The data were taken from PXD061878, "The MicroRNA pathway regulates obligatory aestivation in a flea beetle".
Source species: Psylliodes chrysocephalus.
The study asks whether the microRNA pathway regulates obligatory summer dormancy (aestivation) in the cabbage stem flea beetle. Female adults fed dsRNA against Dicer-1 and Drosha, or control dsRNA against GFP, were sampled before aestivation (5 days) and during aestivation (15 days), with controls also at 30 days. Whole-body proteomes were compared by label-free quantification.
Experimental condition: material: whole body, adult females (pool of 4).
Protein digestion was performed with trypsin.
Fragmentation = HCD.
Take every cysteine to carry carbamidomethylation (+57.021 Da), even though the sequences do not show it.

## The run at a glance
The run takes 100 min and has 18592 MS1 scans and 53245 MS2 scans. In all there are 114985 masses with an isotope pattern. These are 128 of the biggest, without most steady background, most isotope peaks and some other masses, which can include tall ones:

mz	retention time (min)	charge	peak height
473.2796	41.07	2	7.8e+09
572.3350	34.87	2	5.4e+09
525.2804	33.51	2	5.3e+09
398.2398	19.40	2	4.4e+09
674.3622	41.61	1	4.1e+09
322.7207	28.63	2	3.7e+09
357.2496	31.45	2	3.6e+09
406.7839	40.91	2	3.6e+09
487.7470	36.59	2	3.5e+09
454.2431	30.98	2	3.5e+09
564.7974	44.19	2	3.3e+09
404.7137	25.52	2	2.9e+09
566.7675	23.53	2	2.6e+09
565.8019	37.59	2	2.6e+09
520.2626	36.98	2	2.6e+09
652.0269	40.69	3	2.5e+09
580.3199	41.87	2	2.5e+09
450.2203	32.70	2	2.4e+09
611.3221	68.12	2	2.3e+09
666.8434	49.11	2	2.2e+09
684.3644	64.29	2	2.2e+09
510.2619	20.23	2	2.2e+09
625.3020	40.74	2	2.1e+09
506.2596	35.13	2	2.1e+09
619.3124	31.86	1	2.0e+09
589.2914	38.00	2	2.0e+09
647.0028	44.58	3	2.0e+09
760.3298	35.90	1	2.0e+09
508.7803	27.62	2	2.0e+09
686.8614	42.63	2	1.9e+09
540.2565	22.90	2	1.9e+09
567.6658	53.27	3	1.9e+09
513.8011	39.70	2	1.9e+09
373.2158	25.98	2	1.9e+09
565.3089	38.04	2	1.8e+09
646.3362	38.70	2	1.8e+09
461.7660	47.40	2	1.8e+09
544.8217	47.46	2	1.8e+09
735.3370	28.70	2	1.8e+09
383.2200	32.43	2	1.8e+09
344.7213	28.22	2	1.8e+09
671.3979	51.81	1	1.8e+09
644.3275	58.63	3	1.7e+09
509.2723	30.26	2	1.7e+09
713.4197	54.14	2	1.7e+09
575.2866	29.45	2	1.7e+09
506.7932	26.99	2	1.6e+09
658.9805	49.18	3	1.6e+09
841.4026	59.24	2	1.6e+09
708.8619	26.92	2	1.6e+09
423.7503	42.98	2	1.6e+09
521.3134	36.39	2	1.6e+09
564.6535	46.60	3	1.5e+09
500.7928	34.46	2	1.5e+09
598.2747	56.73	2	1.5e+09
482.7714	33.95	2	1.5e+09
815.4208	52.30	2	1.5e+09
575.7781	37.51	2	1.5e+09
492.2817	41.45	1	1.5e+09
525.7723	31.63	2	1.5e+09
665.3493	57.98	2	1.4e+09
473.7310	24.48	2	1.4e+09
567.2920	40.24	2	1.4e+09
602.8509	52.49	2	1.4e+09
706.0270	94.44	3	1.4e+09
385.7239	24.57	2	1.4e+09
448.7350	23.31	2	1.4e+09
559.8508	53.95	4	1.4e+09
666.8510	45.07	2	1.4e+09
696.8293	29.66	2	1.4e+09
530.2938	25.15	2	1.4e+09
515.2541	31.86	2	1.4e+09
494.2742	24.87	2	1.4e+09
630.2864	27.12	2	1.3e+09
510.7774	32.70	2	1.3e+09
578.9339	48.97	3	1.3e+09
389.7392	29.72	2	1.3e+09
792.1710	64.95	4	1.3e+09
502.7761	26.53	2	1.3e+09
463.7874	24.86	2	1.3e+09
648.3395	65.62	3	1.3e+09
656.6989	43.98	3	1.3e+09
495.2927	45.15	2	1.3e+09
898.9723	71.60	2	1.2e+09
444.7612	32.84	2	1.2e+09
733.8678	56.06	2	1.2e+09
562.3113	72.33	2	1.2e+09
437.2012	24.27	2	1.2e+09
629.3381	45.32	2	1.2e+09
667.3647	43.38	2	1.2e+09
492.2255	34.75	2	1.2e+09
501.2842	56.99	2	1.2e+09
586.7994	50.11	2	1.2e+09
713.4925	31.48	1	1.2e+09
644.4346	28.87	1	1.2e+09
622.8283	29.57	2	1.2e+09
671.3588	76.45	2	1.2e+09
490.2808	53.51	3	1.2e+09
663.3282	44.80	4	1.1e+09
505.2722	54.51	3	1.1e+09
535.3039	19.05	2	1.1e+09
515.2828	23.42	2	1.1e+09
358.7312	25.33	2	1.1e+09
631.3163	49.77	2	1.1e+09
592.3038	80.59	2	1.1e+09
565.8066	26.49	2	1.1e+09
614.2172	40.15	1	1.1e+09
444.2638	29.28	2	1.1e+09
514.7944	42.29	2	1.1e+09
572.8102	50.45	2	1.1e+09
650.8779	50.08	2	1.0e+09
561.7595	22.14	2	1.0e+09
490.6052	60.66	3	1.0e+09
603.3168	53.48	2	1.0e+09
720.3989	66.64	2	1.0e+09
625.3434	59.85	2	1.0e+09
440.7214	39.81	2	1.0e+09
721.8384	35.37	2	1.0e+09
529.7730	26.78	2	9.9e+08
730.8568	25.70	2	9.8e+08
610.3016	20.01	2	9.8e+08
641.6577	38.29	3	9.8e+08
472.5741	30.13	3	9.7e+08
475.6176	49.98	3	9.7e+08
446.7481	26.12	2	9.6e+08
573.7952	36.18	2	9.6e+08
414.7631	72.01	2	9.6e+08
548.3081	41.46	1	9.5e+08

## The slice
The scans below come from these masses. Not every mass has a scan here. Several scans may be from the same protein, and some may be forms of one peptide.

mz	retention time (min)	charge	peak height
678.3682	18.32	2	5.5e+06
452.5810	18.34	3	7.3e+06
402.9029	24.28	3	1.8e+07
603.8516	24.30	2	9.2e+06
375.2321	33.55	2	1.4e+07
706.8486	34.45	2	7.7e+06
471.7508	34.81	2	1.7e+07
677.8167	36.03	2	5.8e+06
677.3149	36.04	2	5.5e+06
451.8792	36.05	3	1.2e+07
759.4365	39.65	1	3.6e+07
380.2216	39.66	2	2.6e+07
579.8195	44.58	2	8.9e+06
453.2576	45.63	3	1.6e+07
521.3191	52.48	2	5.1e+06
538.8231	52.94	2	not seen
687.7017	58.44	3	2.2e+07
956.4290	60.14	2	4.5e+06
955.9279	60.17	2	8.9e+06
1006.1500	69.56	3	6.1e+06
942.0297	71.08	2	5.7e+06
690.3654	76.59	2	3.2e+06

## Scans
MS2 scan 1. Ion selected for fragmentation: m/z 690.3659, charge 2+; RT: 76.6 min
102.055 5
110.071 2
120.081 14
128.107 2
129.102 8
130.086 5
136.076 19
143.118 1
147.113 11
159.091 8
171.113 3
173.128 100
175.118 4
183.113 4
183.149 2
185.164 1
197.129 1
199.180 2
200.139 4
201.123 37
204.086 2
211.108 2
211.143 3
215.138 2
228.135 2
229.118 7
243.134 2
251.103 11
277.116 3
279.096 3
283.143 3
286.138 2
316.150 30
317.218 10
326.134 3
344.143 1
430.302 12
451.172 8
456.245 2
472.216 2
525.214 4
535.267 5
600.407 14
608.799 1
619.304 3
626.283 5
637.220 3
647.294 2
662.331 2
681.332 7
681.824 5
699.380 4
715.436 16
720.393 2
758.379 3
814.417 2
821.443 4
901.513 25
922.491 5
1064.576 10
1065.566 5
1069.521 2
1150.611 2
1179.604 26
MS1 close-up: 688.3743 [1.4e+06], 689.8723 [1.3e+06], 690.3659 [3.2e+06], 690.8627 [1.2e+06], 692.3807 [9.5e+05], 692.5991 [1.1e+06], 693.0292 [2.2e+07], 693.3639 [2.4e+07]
Match: SIDYWN[+0.9840]GILGLK (near certain, 99%)
Peak annotations:
a2+ 173.13
b2+ 201.12
b3+ 316.15
y10+ 1179.60
y8+ 901.51
imm(Y) 136.08
y7+ 715.44
y6+ 600.41
y4+ 430.30
y1+ 147.11
internal DY-CO 251.10
y3+ 317.22
y9+ 1064.58
y1-H2O+ 129.10
imm(W) 159.09
internal ID 229.12
y1-NH3+ 130.09
b2-H2O+ 183.11
internal DY 279.10
internal GI 171.11
internal WN[+0.9840]GI 472.22
internal N[+0.9840]GI 286.14
internal GI-CO 143.12

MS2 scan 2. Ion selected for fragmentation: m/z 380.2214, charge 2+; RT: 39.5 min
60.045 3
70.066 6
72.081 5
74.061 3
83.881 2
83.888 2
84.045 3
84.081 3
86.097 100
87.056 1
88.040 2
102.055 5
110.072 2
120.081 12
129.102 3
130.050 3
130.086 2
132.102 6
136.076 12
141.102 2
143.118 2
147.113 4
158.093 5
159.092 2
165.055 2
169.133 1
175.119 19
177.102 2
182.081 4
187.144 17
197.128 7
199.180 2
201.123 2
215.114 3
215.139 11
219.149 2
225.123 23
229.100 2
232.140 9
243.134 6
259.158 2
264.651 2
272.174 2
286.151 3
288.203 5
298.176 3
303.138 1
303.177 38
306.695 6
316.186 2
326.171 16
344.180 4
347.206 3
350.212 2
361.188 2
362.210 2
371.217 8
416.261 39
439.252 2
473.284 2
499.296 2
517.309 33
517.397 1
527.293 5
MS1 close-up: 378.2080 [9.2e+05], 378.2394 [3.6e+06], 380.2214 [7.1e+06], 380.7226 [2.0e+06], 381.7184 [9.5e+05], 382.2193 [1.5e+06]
Match: [+42.0106]-SLTLAGR (near certain, 99%)
Peak annotations:
imm(L/I) 86.10
y4+ 416.26
y3+ 303.18
y5+ 517.31
b2-H2O+ 225.12
y1+ 175.12
b3-H2O+ 326.17
a2+ 215.14
y2+ 232.14
parent-H2O++ 371.22
b2+ 243.13
y6-H2O++ 306.70
a1+ 102.06
y1-NH3+ 158.09
b3+ 344.18
y2-NH3+ 215.11
imm(T) 74.06
b1+ 130.05
y3-NH3+ 286.15
imm(S) 60.05
y5++ 259.16
b4-H2O+ 439.25
y5-H2O+ 499.30
a3+ 316.19

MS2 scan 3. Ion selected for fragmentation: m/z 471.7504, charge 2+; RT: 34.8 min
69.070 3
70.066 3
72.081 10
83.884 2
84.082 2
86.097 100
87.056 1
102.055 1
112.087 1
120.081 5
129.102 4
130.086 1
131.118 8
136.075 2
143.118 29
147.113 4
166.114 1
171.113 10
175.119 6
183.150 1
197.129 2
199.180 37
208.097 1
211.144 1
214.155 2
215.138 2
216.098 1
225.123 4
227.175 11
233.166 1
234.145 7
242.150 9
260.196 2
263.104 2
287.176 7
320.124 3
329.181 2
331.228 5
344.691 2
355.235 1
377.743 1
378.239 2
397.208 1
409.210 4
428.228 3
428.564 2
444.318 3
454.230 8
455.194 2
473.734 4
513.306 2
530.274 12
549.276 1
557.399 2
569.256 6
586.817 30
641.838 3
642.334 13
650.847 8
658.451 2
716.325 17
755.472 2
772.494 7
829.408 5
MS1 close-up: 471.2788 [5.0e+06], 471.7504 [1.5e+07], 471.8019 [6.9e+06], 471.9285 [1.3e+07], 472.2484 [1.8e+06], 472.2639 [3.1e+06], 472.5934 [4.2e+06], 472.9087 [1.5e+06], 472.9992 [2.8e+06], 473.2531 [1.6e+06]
Match: ILFDGYSK (near certain, 99%)
Peak annotations:
imm(L/I) 86.10
a2+ 199.18
y6+ 716.33
b2+ 227.18
y4+ 454.23
y2+ 234.15
y5+ 569.26
y7+ 829.41
imm(F) 120.08
y1-H2O+ 129.10
y1+ 147.11
internal FDG 320.12
imm(Y) 136.08
imm(K-NH3) 84.08
internal FD 263.10
y1-NH3+ 130.09
y3+ 397.21

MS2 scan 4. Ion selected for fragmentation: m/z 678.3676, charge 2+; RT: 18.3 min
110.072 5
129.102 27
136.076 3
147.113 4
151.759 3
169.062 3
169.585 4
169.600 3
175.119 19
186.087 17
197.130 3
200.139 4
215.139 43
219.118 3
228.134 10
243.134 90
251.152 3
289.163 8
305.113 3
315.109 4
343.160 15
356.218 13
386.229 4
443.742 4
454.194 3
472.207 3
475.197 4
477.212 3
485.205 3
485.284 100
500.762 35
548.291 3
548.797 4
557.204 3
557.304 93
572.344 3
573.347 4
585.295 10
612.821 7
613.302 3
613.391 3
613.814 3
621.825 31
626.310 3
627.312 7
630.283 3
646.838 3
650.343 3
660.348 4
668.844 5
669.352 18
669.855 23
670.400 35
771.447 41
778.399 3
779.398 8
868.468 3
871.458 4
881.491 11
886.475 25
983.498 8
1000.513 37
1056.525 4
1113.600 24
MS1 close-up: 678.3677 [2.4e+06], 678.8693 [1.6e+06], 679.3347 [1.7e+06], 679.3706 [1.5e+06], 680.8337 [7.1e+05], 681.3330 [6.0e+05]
Match: LELNDTGKPVNR (near certain, 99%)
Peak annotations:
y4+ 485.28
y10++ 557.30
b2+ 243.13
a2+ 215.14
y7+ 771.45
y9+ 1000.51
y6+ 670.40
y9++ 500.76
y11++ 621.83
y8+ 886.48
y10+ 1113.60
parent-NH3++ 669.86
y1+ 175.12
internal LND 343.16
b3+ 356.22
internal LN 228.13
y2+ 289.16
y9-NH3+ 983.50
y11-H2O++ 612.82
y7++ 386.23
y10-NH3++ 548.80
y8++ 443.74
internal LN-CO 200.14
b8+ 871.46
y8-H2O+ 868.47
internal ELND 472.21
internal PV 197.13

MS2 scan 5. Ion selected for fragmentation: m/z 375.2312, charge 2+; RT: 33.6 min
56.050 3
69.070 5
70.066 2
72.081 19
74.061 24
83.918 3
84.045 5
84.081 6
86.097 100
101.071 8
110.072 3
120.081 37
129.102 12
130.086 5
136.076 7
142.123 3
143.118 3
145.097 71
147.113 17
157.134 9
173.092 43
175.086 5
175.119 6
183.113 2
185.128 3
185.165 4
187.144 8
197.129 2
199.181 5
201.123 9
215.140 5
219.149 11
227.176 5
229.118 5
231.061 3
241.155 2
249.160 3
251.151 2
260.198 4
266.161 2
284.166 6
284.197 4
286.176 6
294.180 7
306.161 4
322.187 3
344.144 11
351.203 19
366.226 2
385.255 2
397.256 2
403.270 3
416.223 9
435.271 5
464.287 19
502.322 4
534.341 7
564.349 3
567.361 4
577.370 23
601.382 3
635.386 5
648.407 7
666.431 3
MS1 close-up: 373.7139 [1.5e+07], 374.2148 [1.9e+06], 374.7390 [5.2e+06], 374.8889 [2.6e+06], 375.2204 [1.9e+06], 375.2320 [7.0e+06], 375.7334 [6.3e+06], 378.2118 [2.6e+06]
Match: TALLGFK (near certain, 99%)
Peak annotations:
imm(L/I) 86.10
a2+ 145.10
b2+ 173.09
imm(F) 120.08
a1+ 74.06
y5+ 577.37
y4+ 464.29
y3+ 351.20
y1+ 147.11
y1-H2O+ 129.10
internal AL-CO 157.13
y6+ 648.41
y2+ 294.18
b3+ 286.18
imm(K-NH3) 84.08
y1-NH3+ 130.09
internal LL-CO 199.18
internal LL 227.18
internal LLG 284.20
internal AL 185.13
parent-H2O++ 366.23

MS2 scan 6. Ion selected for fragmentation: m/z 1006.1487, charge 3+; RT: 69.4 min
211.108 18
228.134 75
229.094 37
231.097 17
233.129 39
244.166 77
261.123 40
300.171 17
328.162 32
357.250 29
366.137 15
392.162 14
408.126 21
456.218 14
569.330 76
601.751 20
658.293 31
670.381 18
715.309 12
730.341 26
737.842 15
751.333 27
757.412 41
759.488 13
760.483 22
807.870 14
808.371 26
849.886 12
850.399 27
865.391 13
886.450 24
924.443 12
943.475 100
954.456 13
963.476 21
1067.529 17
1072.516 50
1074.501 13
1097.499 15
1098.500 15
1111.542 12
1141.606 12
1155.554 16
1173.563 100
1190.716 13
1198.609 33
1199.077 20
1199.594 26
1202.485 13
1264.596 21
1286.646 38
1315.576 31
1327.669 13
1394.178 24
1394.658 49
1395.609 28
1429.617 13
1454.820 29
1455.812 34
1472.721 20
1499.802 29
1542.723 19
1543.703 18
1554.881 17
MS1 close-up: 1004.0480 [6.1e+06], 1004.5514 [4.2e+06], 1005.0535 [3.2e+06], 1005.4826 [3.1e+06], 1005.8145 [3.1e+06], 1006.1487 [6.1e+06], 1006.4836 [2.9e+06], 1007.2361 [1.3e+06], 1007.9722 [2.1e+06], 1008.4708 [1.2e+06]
Match: INPYMSSPCHIELWLTEGESTPDLPK picked at isotope +2 (near certain, 99%)
Peak annotations:
y9+ 943.48
y11+ 1173.56
y2+ 244.17
y5+ 569.33
b2+ 228.13
y10+ 1072.52
y7+ 757.41
internal PY 261.12
internal PY-CO 233.13
y12+ 1286.65
y3+ 357.25
y8+ 886.45
y13+ 1472.72
b13+ 1542.72
b2-NH3+ 211.11
y6+ 670.38
internal TE 231.10
internal LW 300.17
y11-H2O+ 1155.55
internal PYM 392.16
b12+ 1429.62
y19++ 1111.54
b12++ 715.31

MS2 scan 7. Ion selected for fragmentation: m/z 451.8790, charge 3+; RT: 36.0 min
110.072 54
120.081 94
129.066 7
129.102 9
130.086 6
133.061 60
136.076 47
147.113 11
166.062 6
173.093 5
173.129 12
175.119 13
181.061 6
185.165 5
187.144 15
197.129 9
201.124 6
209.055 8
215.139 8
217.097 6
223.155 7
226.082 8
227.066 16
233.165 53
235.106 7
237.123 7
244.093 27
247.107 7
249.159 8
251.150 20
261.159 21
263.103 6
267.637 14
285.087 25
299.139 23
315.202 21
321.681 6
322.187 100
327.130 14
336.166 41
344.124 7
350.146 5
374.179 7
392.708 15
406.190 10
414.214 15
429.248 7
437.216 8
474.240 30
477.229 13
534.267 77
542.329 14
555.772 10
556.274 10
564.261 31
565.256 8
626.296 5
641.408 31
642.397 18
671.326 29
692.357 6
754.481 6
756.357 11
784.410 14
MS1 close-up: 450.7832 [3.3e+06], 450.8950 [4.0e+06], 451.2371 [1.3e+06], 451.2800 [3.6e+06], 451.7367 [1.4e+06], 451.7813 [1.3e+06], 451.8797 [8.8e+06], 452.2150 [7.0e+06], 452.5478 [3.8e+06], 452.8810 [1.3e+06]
Match: DQYYLHPDFR (near certain, 99%)
Peak annotations:
y2+ 322.19
imm(F) 120.08
y4+ 534.27
imm(H) 110.07
imm(Y) 136.08
y5++ 336.17
y7++ 474.24
y5+ 671.33
b2+ 244.09
internal LH 251.15
b2-NH3+ 227.07
internal YLH 414.21
y6++ 392.71
y4++ 267.64
y6+ 784.41
y1+ 175.12
y8++ iso1 556.27
y8++ 555.77
b2-H2O+ 226.08
y3+ 437.22
internal LH-CO 223.16
internal DF-CO 235.11
internal DF 263.10
internal HPD 350.15

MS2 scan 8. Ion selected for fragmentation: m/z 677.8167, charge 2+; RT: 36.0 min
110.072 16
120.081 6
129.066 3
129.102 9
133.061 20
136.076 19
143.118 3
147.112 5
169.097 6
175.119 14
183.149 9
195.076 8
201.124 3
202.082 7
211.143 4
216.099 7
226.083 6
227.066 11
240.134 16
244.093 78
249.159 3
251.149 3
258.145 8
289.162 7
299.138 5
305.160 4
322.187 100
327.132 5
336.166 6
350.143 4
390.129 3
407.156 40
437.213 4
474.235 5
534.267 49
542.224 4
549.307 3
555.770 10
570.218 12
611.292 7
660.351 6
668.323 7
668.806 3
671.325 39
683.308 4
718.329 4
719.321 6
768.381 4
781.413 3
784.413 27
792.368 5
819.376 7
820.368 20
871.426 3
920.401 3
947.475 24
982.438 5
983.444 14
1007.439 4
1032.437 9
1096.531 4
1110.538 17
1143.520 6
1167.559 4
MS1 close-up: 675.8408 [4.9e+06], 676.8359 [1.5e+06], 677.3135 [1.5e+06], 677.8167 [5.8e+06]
Match: DQYYLHPDFR picked at isotope +1 (near certain, 99%)
Peak annotations:
y2+ 322.19
b2+ 244.09
y4+ 534.27
b3+ 407.16
y5+ 671.33
y6+ 784.41
y7+ 947.48
b6+ 820.37
imm(Y) 136.08
y8+ 1110.54
imm(H) 110.07
y1+ 175.12
b4+ 570.22
b2-NH3+ 227.07
y8++ 555.77
b8+ 1032.44
y9-NH3++ 611.29
a2+ 216.10
imm(F) 120.08
y5++ 336.17
b2-H2O+ 226.08
y7++ 474.24
a6+ 792.37
internal YY-CO 299.14
internal YY 327.13
internal HPD 350.14
y3+ 437.21
b5+ 683.31
a4+ 542.22
y2-NH3+ 305.16
b3-NH3+ 390.13
parent-NH3++ 668.81
internal LH 251.15

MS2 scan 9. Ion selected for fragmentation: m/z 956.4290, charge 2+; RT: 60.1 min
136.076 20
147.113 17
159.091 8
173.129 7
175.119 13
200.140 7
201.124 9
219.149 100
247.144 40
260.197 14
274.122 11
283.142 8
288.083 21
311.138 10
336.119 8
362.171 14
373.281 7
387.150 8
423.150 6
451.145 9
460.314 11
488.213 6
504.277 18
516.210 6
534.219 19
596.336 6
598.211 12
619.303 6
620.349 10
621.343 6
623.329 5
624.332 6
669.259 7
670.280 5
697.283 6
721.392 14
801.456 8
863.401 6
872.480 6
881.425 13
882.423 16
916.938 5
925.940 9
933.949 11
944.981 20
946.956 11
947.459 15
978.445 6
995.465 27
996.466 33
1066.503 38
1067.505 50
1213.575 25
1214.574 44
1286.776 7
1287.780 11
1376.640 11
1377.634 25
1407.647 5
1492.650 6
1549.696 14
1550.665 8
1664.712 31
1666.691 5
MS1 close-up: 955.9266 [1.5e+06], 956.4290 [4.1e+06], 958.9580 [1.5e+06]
Match: FVDGDYFANCTCSLIK picked at isotope +2 (near certain, 99%)
Peak annotations:
a2+ 219.15
y9+ iso1 1067.51
y10+ iso1 1214.57
b2+ 247.14
y9+ 1066.50
y8+ iso1 996.47
y8+ 995.47
y11+ iso1 1377.63
y10+ 1213.58
internal DGD 288.08
imm(Y) 136.08
b5+ 534.22
y1+ 147.11
y7+ iso1 882.42
b3+ 362.17
y6+ 721.39
y2+ 260.20
y7+ 881.43
y4+ 460.31
y11+ 1376.64
internal YF 311.14
y5+ 620.35
internal DGDY 451.15
internal SL 201.12
internal VDGD 387.15
internal YF-CO 283.14
internal GDY 336.12
y3+ 373.28
internal SL-CO 173.13
b6+ 697.28
y8-NH3+ 978.45
b5-H2O+ 516.21

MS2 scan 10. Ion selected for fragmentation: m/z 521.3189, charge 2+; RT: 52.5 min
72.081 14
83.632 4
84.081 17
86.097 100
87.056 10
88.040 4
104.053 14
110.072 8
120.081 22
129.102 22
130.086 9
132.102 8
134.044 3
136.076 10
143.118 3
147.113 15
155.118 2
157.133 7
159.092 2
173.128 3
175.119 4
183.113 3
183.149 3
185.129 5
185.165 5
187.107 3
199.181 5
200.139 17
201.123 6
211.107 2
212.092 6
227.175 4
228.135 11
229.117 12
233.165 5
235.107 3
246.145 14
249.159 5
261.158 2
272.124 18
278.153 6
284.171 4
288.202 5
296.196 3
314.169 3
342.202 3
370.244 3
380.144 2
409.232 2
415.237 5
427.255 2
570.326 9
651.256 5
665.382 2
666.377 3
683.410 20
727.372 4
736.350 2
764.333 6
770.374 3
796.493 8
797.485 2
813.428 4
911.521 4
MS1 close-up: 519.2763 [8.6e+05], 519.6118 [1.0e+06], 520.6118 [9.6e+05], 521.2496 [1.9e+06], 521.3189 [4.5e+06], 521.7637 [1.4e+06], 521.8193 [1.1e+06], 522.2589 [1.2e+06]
Match: KQLEALLNL (near certain, 99%)
Peak annotations:
imm(L/I) 86.10
b6+ 683.41
imm(K-NH3) 84.08
y2+ 246.15
y2-NH3+ 229.12
y2-H2O+ 228.14
imm(N) 87.06
b5+ 570.33
y1+ 132.10
b7+ 796.49
b6-NH3+ 666.38
internal LEA 314.17
b3+ 370.24
internal LEAL 427.26

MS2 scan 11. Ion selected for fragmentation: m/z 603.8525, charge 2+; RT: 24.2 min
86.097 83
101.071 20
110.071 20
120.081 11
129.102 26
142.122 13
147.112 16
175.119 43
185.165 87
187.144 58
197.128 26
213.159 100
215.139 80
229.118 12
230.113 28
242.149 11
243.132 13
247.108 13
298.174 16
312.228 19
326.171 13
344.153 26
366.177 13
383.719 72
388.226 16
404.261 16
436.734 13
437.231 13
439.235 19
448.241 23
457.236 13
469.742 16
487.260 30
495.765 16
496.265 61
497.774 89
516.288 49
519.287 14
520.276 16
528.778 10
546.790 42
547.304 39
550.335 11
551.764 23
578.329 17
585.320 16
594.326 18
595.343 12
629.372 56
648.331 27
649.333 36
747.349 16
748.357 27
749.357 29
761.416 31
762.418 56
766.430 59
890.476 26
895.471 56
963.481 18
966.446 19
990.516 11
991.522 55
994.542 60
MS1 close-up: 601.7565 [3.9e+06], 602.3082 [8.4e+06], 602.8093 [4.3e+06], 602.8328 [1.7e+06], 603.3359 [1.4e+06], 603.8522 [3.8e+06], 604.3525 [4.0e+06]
Match: LVVEHIQVNR (near certain, 99%)
Peak annotations:
b2+ 213.16
y8++ 497.77
a2+ 185.17
imm(L/I) 86.10
y6++ 383.72
y8+ 994.54
y6+ 766.43
y7+ 895.47
y5+ 629.37
y4+ 516.29
y1+ 175.12
y9++ 547.30
y7++ 448.24
imm(Q) 101.07
imm(H) 110.07
y7-H2O++ 439.24
b3+ 312.23
b5+ 578.33
y3+ 388.23
internal VEH 366.18
parent-NH3++ 595.34
internal VE 229.12
internal IQ 242.15
a5+ 550.34

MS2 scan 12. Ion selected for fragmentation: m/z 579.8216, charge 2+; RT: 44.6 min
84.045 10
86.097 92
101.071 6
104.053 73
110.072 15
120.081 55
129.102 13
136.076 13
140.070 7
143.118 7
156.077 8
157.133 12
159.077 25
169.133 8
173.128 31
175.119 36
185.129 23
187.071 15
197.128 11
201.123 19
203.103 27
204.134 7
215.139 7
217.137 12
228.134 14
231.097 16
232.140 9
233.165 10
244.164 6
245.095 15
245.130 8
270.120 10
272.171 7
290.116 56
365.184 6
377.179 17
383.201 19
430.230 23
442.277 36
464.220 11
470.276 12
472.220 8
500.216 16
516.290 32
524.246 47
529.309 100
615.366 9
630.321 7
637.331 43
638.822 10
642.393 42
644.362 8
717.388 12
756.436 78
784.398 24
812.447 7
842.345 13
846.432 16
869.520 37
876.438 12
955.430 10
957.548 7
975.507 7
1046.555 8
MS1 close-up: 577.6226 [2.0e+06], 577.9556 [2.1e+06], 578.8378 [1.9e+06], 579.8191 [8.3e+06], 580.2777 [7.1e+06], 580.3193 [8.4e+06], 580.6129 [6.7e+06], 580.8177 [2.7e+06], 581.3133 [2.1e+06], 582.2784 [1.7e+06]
Match: TGMLNISPIGR (near certain, 99%)
Peak annotations:
y5+ 529.31
imm(L/I) 86.10
y7+ 756.44
imm(M) 104.05
b3+ 290.12
y6+ 642.39
y8+ 869.52
y1+ 175.12
y4+ 442.28
internal IS-CO 173.13
b2+ 159.08
internal IS 201.12
b5-NH3+ 500.22
internal LN 228.13
internal ML-CO 217.14
y2+ 232.14
internal ML 245.13
b6+ 630.32
Probable co-eluting peptide: TETMHQNLFLFSDR/3 at m/z 580.28, with b2+ 231.10, y3+ 377.18, y4+ 524.25, y5+ 637.33, y6+ 784.40, b7+ 842.35, b8+ 955.43

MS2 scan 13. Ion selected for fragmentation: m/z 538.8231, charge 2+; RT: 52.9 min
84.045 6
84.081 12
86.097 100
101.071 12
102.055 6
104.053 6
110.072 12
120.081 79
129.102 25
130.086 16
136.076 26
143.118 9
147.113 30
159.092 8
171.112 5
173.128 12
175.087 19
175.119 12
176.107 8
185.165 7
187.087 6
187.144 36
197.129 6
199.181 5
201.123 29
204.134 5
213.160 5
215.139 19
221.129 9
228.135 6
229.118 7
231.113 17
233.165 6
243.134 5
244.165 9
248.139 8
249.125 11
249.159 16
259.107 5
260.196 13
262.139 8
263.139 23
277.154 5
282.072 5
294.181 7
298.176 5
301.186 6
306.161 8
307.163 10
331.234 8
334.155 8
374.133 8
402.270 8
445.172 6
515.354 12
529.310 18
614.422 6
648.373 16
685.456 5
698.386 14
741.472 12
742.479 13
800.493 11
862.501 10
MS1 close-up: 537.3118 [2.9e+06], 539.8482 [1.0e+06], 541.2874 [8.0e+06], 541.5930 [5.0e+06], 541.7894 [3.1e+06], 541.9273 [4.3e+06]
Match: TLTLPTGVFK (very likely, 90%)
Peak annotations:
imm(L/I) 86.10
imm(F) 120.08
a2+ 187.14
y1+ 147.11
y1-H2O+ 129.10
b2+ 215.14
y1-NH3+ 130.09
y6+ 648.37
imm(K-NH3) 84.08
y8+ 862.50
y2+ 294.18
b2-H2O+ 197.13
y2-NH3+ 277.15
b3-H2O+ 298.18

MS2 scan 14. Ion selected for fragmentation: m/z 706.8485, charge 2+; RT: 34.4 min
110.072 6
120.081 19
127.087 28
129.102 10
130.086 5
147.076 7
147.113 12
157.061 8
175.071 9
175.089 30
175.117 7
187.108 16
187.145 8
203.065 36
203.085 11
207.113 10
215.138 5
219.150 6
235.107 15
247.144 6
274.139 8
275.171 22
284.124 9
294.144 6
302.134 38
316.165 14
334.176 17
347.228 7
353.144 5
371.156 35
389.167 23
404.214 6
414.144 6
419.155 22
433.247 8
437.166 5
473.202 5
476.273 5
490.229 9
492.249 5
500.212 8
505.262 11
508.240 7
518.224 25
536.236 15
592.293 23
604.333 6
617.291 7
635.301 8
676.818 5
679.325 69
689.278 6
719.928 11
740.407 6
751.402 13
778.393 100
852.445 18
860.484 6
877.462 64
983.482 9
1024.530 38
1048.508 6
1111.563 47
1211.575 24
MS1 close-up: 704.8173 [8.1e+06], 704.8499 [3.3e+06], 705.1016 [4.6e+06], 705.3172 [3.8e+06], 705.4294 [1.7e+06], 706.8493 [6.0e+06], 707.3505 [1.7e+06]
Match: SDVSFVVSSTEGAK (near certain, 99%)
Peak annotations:
y8+ 778.39
y7+ 679.33
y9+ 877.46
y11+ 1111.56
y10+ 1024.53
b3+ 302.13
b2+ 203.07
b4-H2O+ 371.16
b5-H2O+ 518.22
y6+ 592.29
b4+ 389.17
y3+ 275.17
imm(F) 120.08
internal VSF 334.18
internal VS 187.11
internal SF 235.11
b5+ 536.24
internal VSF-H2O 316.17
y1+ 147.11
y5+ 505.26
y1-H2O+ 129.10
internal SF-CO 207.11
a2+ 175.07
b3-H2O+ 284.12
b6+ 635.30
a3+ 274.14
internal VSFV 433.25
b6-H2O+ 617.29
a5+ 508.24
internal FV-CO 219.15
y4+ 404.21
internal FV 247.14
y1-NH3+ 130.09

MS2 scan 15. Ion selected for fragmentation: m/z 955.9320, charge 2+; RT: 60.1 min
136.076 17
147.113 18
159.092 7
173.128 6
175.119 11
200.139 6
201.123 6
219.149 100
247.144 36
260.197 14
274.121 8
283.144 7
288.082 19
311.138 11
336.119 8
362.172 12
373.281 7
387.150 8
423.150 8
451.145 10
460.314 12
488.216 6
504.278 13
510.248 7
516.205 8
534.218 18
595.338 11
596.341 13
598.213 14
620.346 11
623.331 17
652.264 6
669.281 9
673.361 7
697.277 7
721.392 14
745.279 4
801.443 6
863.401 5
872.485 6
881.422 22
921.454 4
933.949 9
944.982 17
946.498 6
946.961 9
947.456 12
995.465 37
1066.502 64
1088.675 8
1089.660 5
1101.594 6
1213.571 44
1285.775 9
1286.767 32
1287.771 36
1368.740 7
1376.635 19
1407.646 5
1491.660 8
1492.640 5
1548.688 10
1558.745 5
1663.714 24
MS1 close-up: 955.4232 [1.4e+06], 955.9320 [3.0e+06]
Match: FVDGDYFANCTCSLIK picked at isotope +1 (near certain, 99%)
Peak annotations:
a2+ 219.15
y9+ 1066.50
y10+ 1213.57
y8+ 995.47
b2+ 247.14
y14+ 1663.71
y7+ 881.42
internal DGD 288.08
y11+ 1376.64
b5+ 534.22
y1+ 147.11
imm(Y) 136.08
y2+ 260.20
y6+ 721.39
b3+ 362.17
y4+ 460.31
y5+ 620.35
internal YF 311.14
y13+ 1548.69
internal DGDY 451.15
internal VDGD 387.15
internal GDY 336.12
b5-H2O+ 516.21
y12+ 1491.66
internal YF-CO 283.14
b6+ 697.28
y3+ 373.28
internal SL 201.12
internal SL-CO 173.13

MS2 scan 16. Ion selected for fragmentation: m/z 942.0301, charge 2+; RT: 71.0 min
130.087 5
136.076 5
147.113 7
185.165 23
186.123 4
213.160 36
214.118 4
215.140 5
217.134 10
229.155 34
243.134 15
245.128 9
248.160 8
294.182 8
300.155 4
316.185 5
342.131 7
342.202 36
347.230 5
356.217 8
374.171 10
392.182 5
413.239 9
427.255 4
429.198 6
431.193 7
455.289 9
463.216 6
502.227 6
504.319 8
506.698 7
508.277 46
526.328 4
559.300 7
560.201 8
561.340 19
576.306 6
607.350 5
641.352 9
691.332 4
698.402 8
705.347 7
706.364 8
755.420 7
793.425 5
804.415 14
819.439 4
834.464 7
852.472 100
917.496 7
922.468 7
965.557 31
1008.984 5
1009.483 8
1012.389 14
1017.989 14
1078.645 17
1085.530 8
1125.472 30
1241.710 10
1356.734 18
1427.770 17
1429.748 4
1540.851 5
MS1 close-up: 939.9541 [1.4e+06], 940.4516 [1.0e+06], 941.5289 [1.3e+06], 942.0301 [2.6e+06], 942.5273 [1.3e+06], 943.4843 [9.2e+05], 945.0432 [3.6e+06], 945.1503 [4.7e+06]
Match: VLELADYIIPGHGPIFK picked at isotope +1 (near certain, 99%)
Peak annotations:
y8+ 852.47
b3+ 342.20
b2+ 213.16
y9+ 965.56
a2+ 185.17
y5+ 561.34
y12+ 1356.73
y10+ 1078.65
y13+ 1427.77
internal LE 243.13
b7+ 804.42
y11+ 1241.71
b6+ 641.35
b4+ 455.29
y2+ 294.18
y6+ 698.40
y4+ 504.32
internal LEL 356.22
b8+ 917.50
y1+ 147.11
y7+ 755.42
internal PGHGPI 559.30
internal ELAD 429.20
internal LADY 463.22
internal LE-CO 215.14
imm(Y) 136.08
y1-NH3+ 130.09
internal DYI 392.18
y14+ 1540.85
internal LELA 427.26
b5+ 526.33
internal LAD 300.16

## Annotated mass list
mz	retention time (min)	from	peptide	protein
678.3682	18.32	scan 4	LELNDTGKPVNR	VOC domain-containing protein (A0A9P0D3L7)
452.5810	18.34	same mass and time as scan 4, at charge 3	LELNDTGKPVNR	VOC domain-containing protein (A0A9P0D3L7)
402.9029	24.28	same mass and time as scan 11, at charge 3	LVVEHIQVNR	Large ribosomal subunit protein uL22 (A0A9P0G846)
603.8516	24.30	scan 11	LVVEHIQVNR	Large ribosomal subunit protein uL22 (A0A9P0G846)
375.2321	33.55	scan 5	TALLGFK	VOC domain-containing protein (A0A9P0D3L7)
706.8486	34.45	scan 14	SDVSFVVSSTEGAK	Inter-alpha-trypsin inhibitor heavy chain H4-like (A0A9P0D302)
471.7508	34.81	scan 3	ILFDGYSK	Metallo-beta-lactamase domain-containing protein 1 (A0A9P0D978)
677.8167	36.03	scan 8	DQYYLHPDFR picked at isotope +1	Metallo-beta-lactamase domain-containing protein 1 (A0A9P0D978)
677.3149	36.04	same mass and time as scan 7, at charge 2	DQYYLHPDFR	Metallo-beta-lactamase domain-containing protein 1 (A0A9P0D978)
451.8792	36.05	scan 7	DQYYLHPDFR	Metallo-beta-lactamase domain-containing protein 1 (A0A9P0D978)
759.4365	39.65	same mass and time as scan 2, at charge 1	[+42.0106]-SLTLAGR	VOC domain-containing protein (A0A9P0D3L7)
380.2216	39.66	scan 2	[+42.0106]-SLTLAGR	VOC domain-containing protein (A0A9P0D3L7)
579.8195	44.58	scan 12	TGMLNISPIGR	Phosphomannomutase (A0A9P0CUF2)
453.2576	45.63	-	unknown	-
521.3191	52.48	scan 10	KQLEALLNL	Phosphomannomutase (A0A9P0CUF2)
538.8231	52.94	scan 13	TLTLPTGVFK	a variant or close relative of Inter-alpha-trypsin inhibitor heavy chain H4-like (A0A9P0D302)
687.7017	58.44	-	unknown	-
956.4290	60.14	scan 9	FVDGDYFANCTCSLIK picked at isotope +2	Metallo-beta-lactamase domain-containing protein 1 (A0A9P0D978)
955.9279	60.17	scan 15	FVDGDYFANCTCSLIK picked at isotope +1	Metallo-beta-lactamase domain-containing protein 1 (A0A9P0D978)
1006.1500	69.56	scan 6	INPYMSSPCHIELWLTEGESTPDLPK picked at isotope +2	Large ribosomal subunit protein uL22 (A0A9P0G846)
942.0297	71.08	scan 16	VLELADYIIPGHGPIFK picked at isotope +1	Metallo-beta-lactamase domain-containing protein 1 (A0A9P0D978)
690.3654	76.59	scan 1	SIDYWN[+0.9840]GILGLK	VOC domain-containing protein (A0A9P0D3L7)

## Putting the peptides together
- Scans 1, 2, 4 and 5: 4 peptides of VOC domain-containing protein (PSYICH_LOCUS11463, A0A9P0D3L7). These scans cover residues 2-8, 151-162, 170-176 and 182-193 of its 286 residues.
- Scans 3, 7, 8, 9, 15 and 16: 4 peptides of Metallo-beta-lactamase domain-containing protein 1 (PSYICH_LOCUS14665, A0A9P0D978). These scans cover residues 186-209, 275-284 and 359-375 of its 397 residues.
- Scans 6 and 11: 2 peptides of Large ribosomal subunit protein uL22 (PSYICH_LOCUS4508, A0A9P0G846). These scans cover residues 112-121 and 136-161 of its 184 residues.
- Scans 10 and 12: 2 peptides of Phosphomannomutase (PSYICH_LOCUS5670, A0A9P0CUF2). These scans cover residues 125-135 and 240-248 of its 248 residues.
- Scans 13 and 14: 2 peptides of Inter-alpha-trypsin inhibitor heavy chain H4-like (PSYICH_LOCUS13579, A0A9P0D302) or of its close relatives.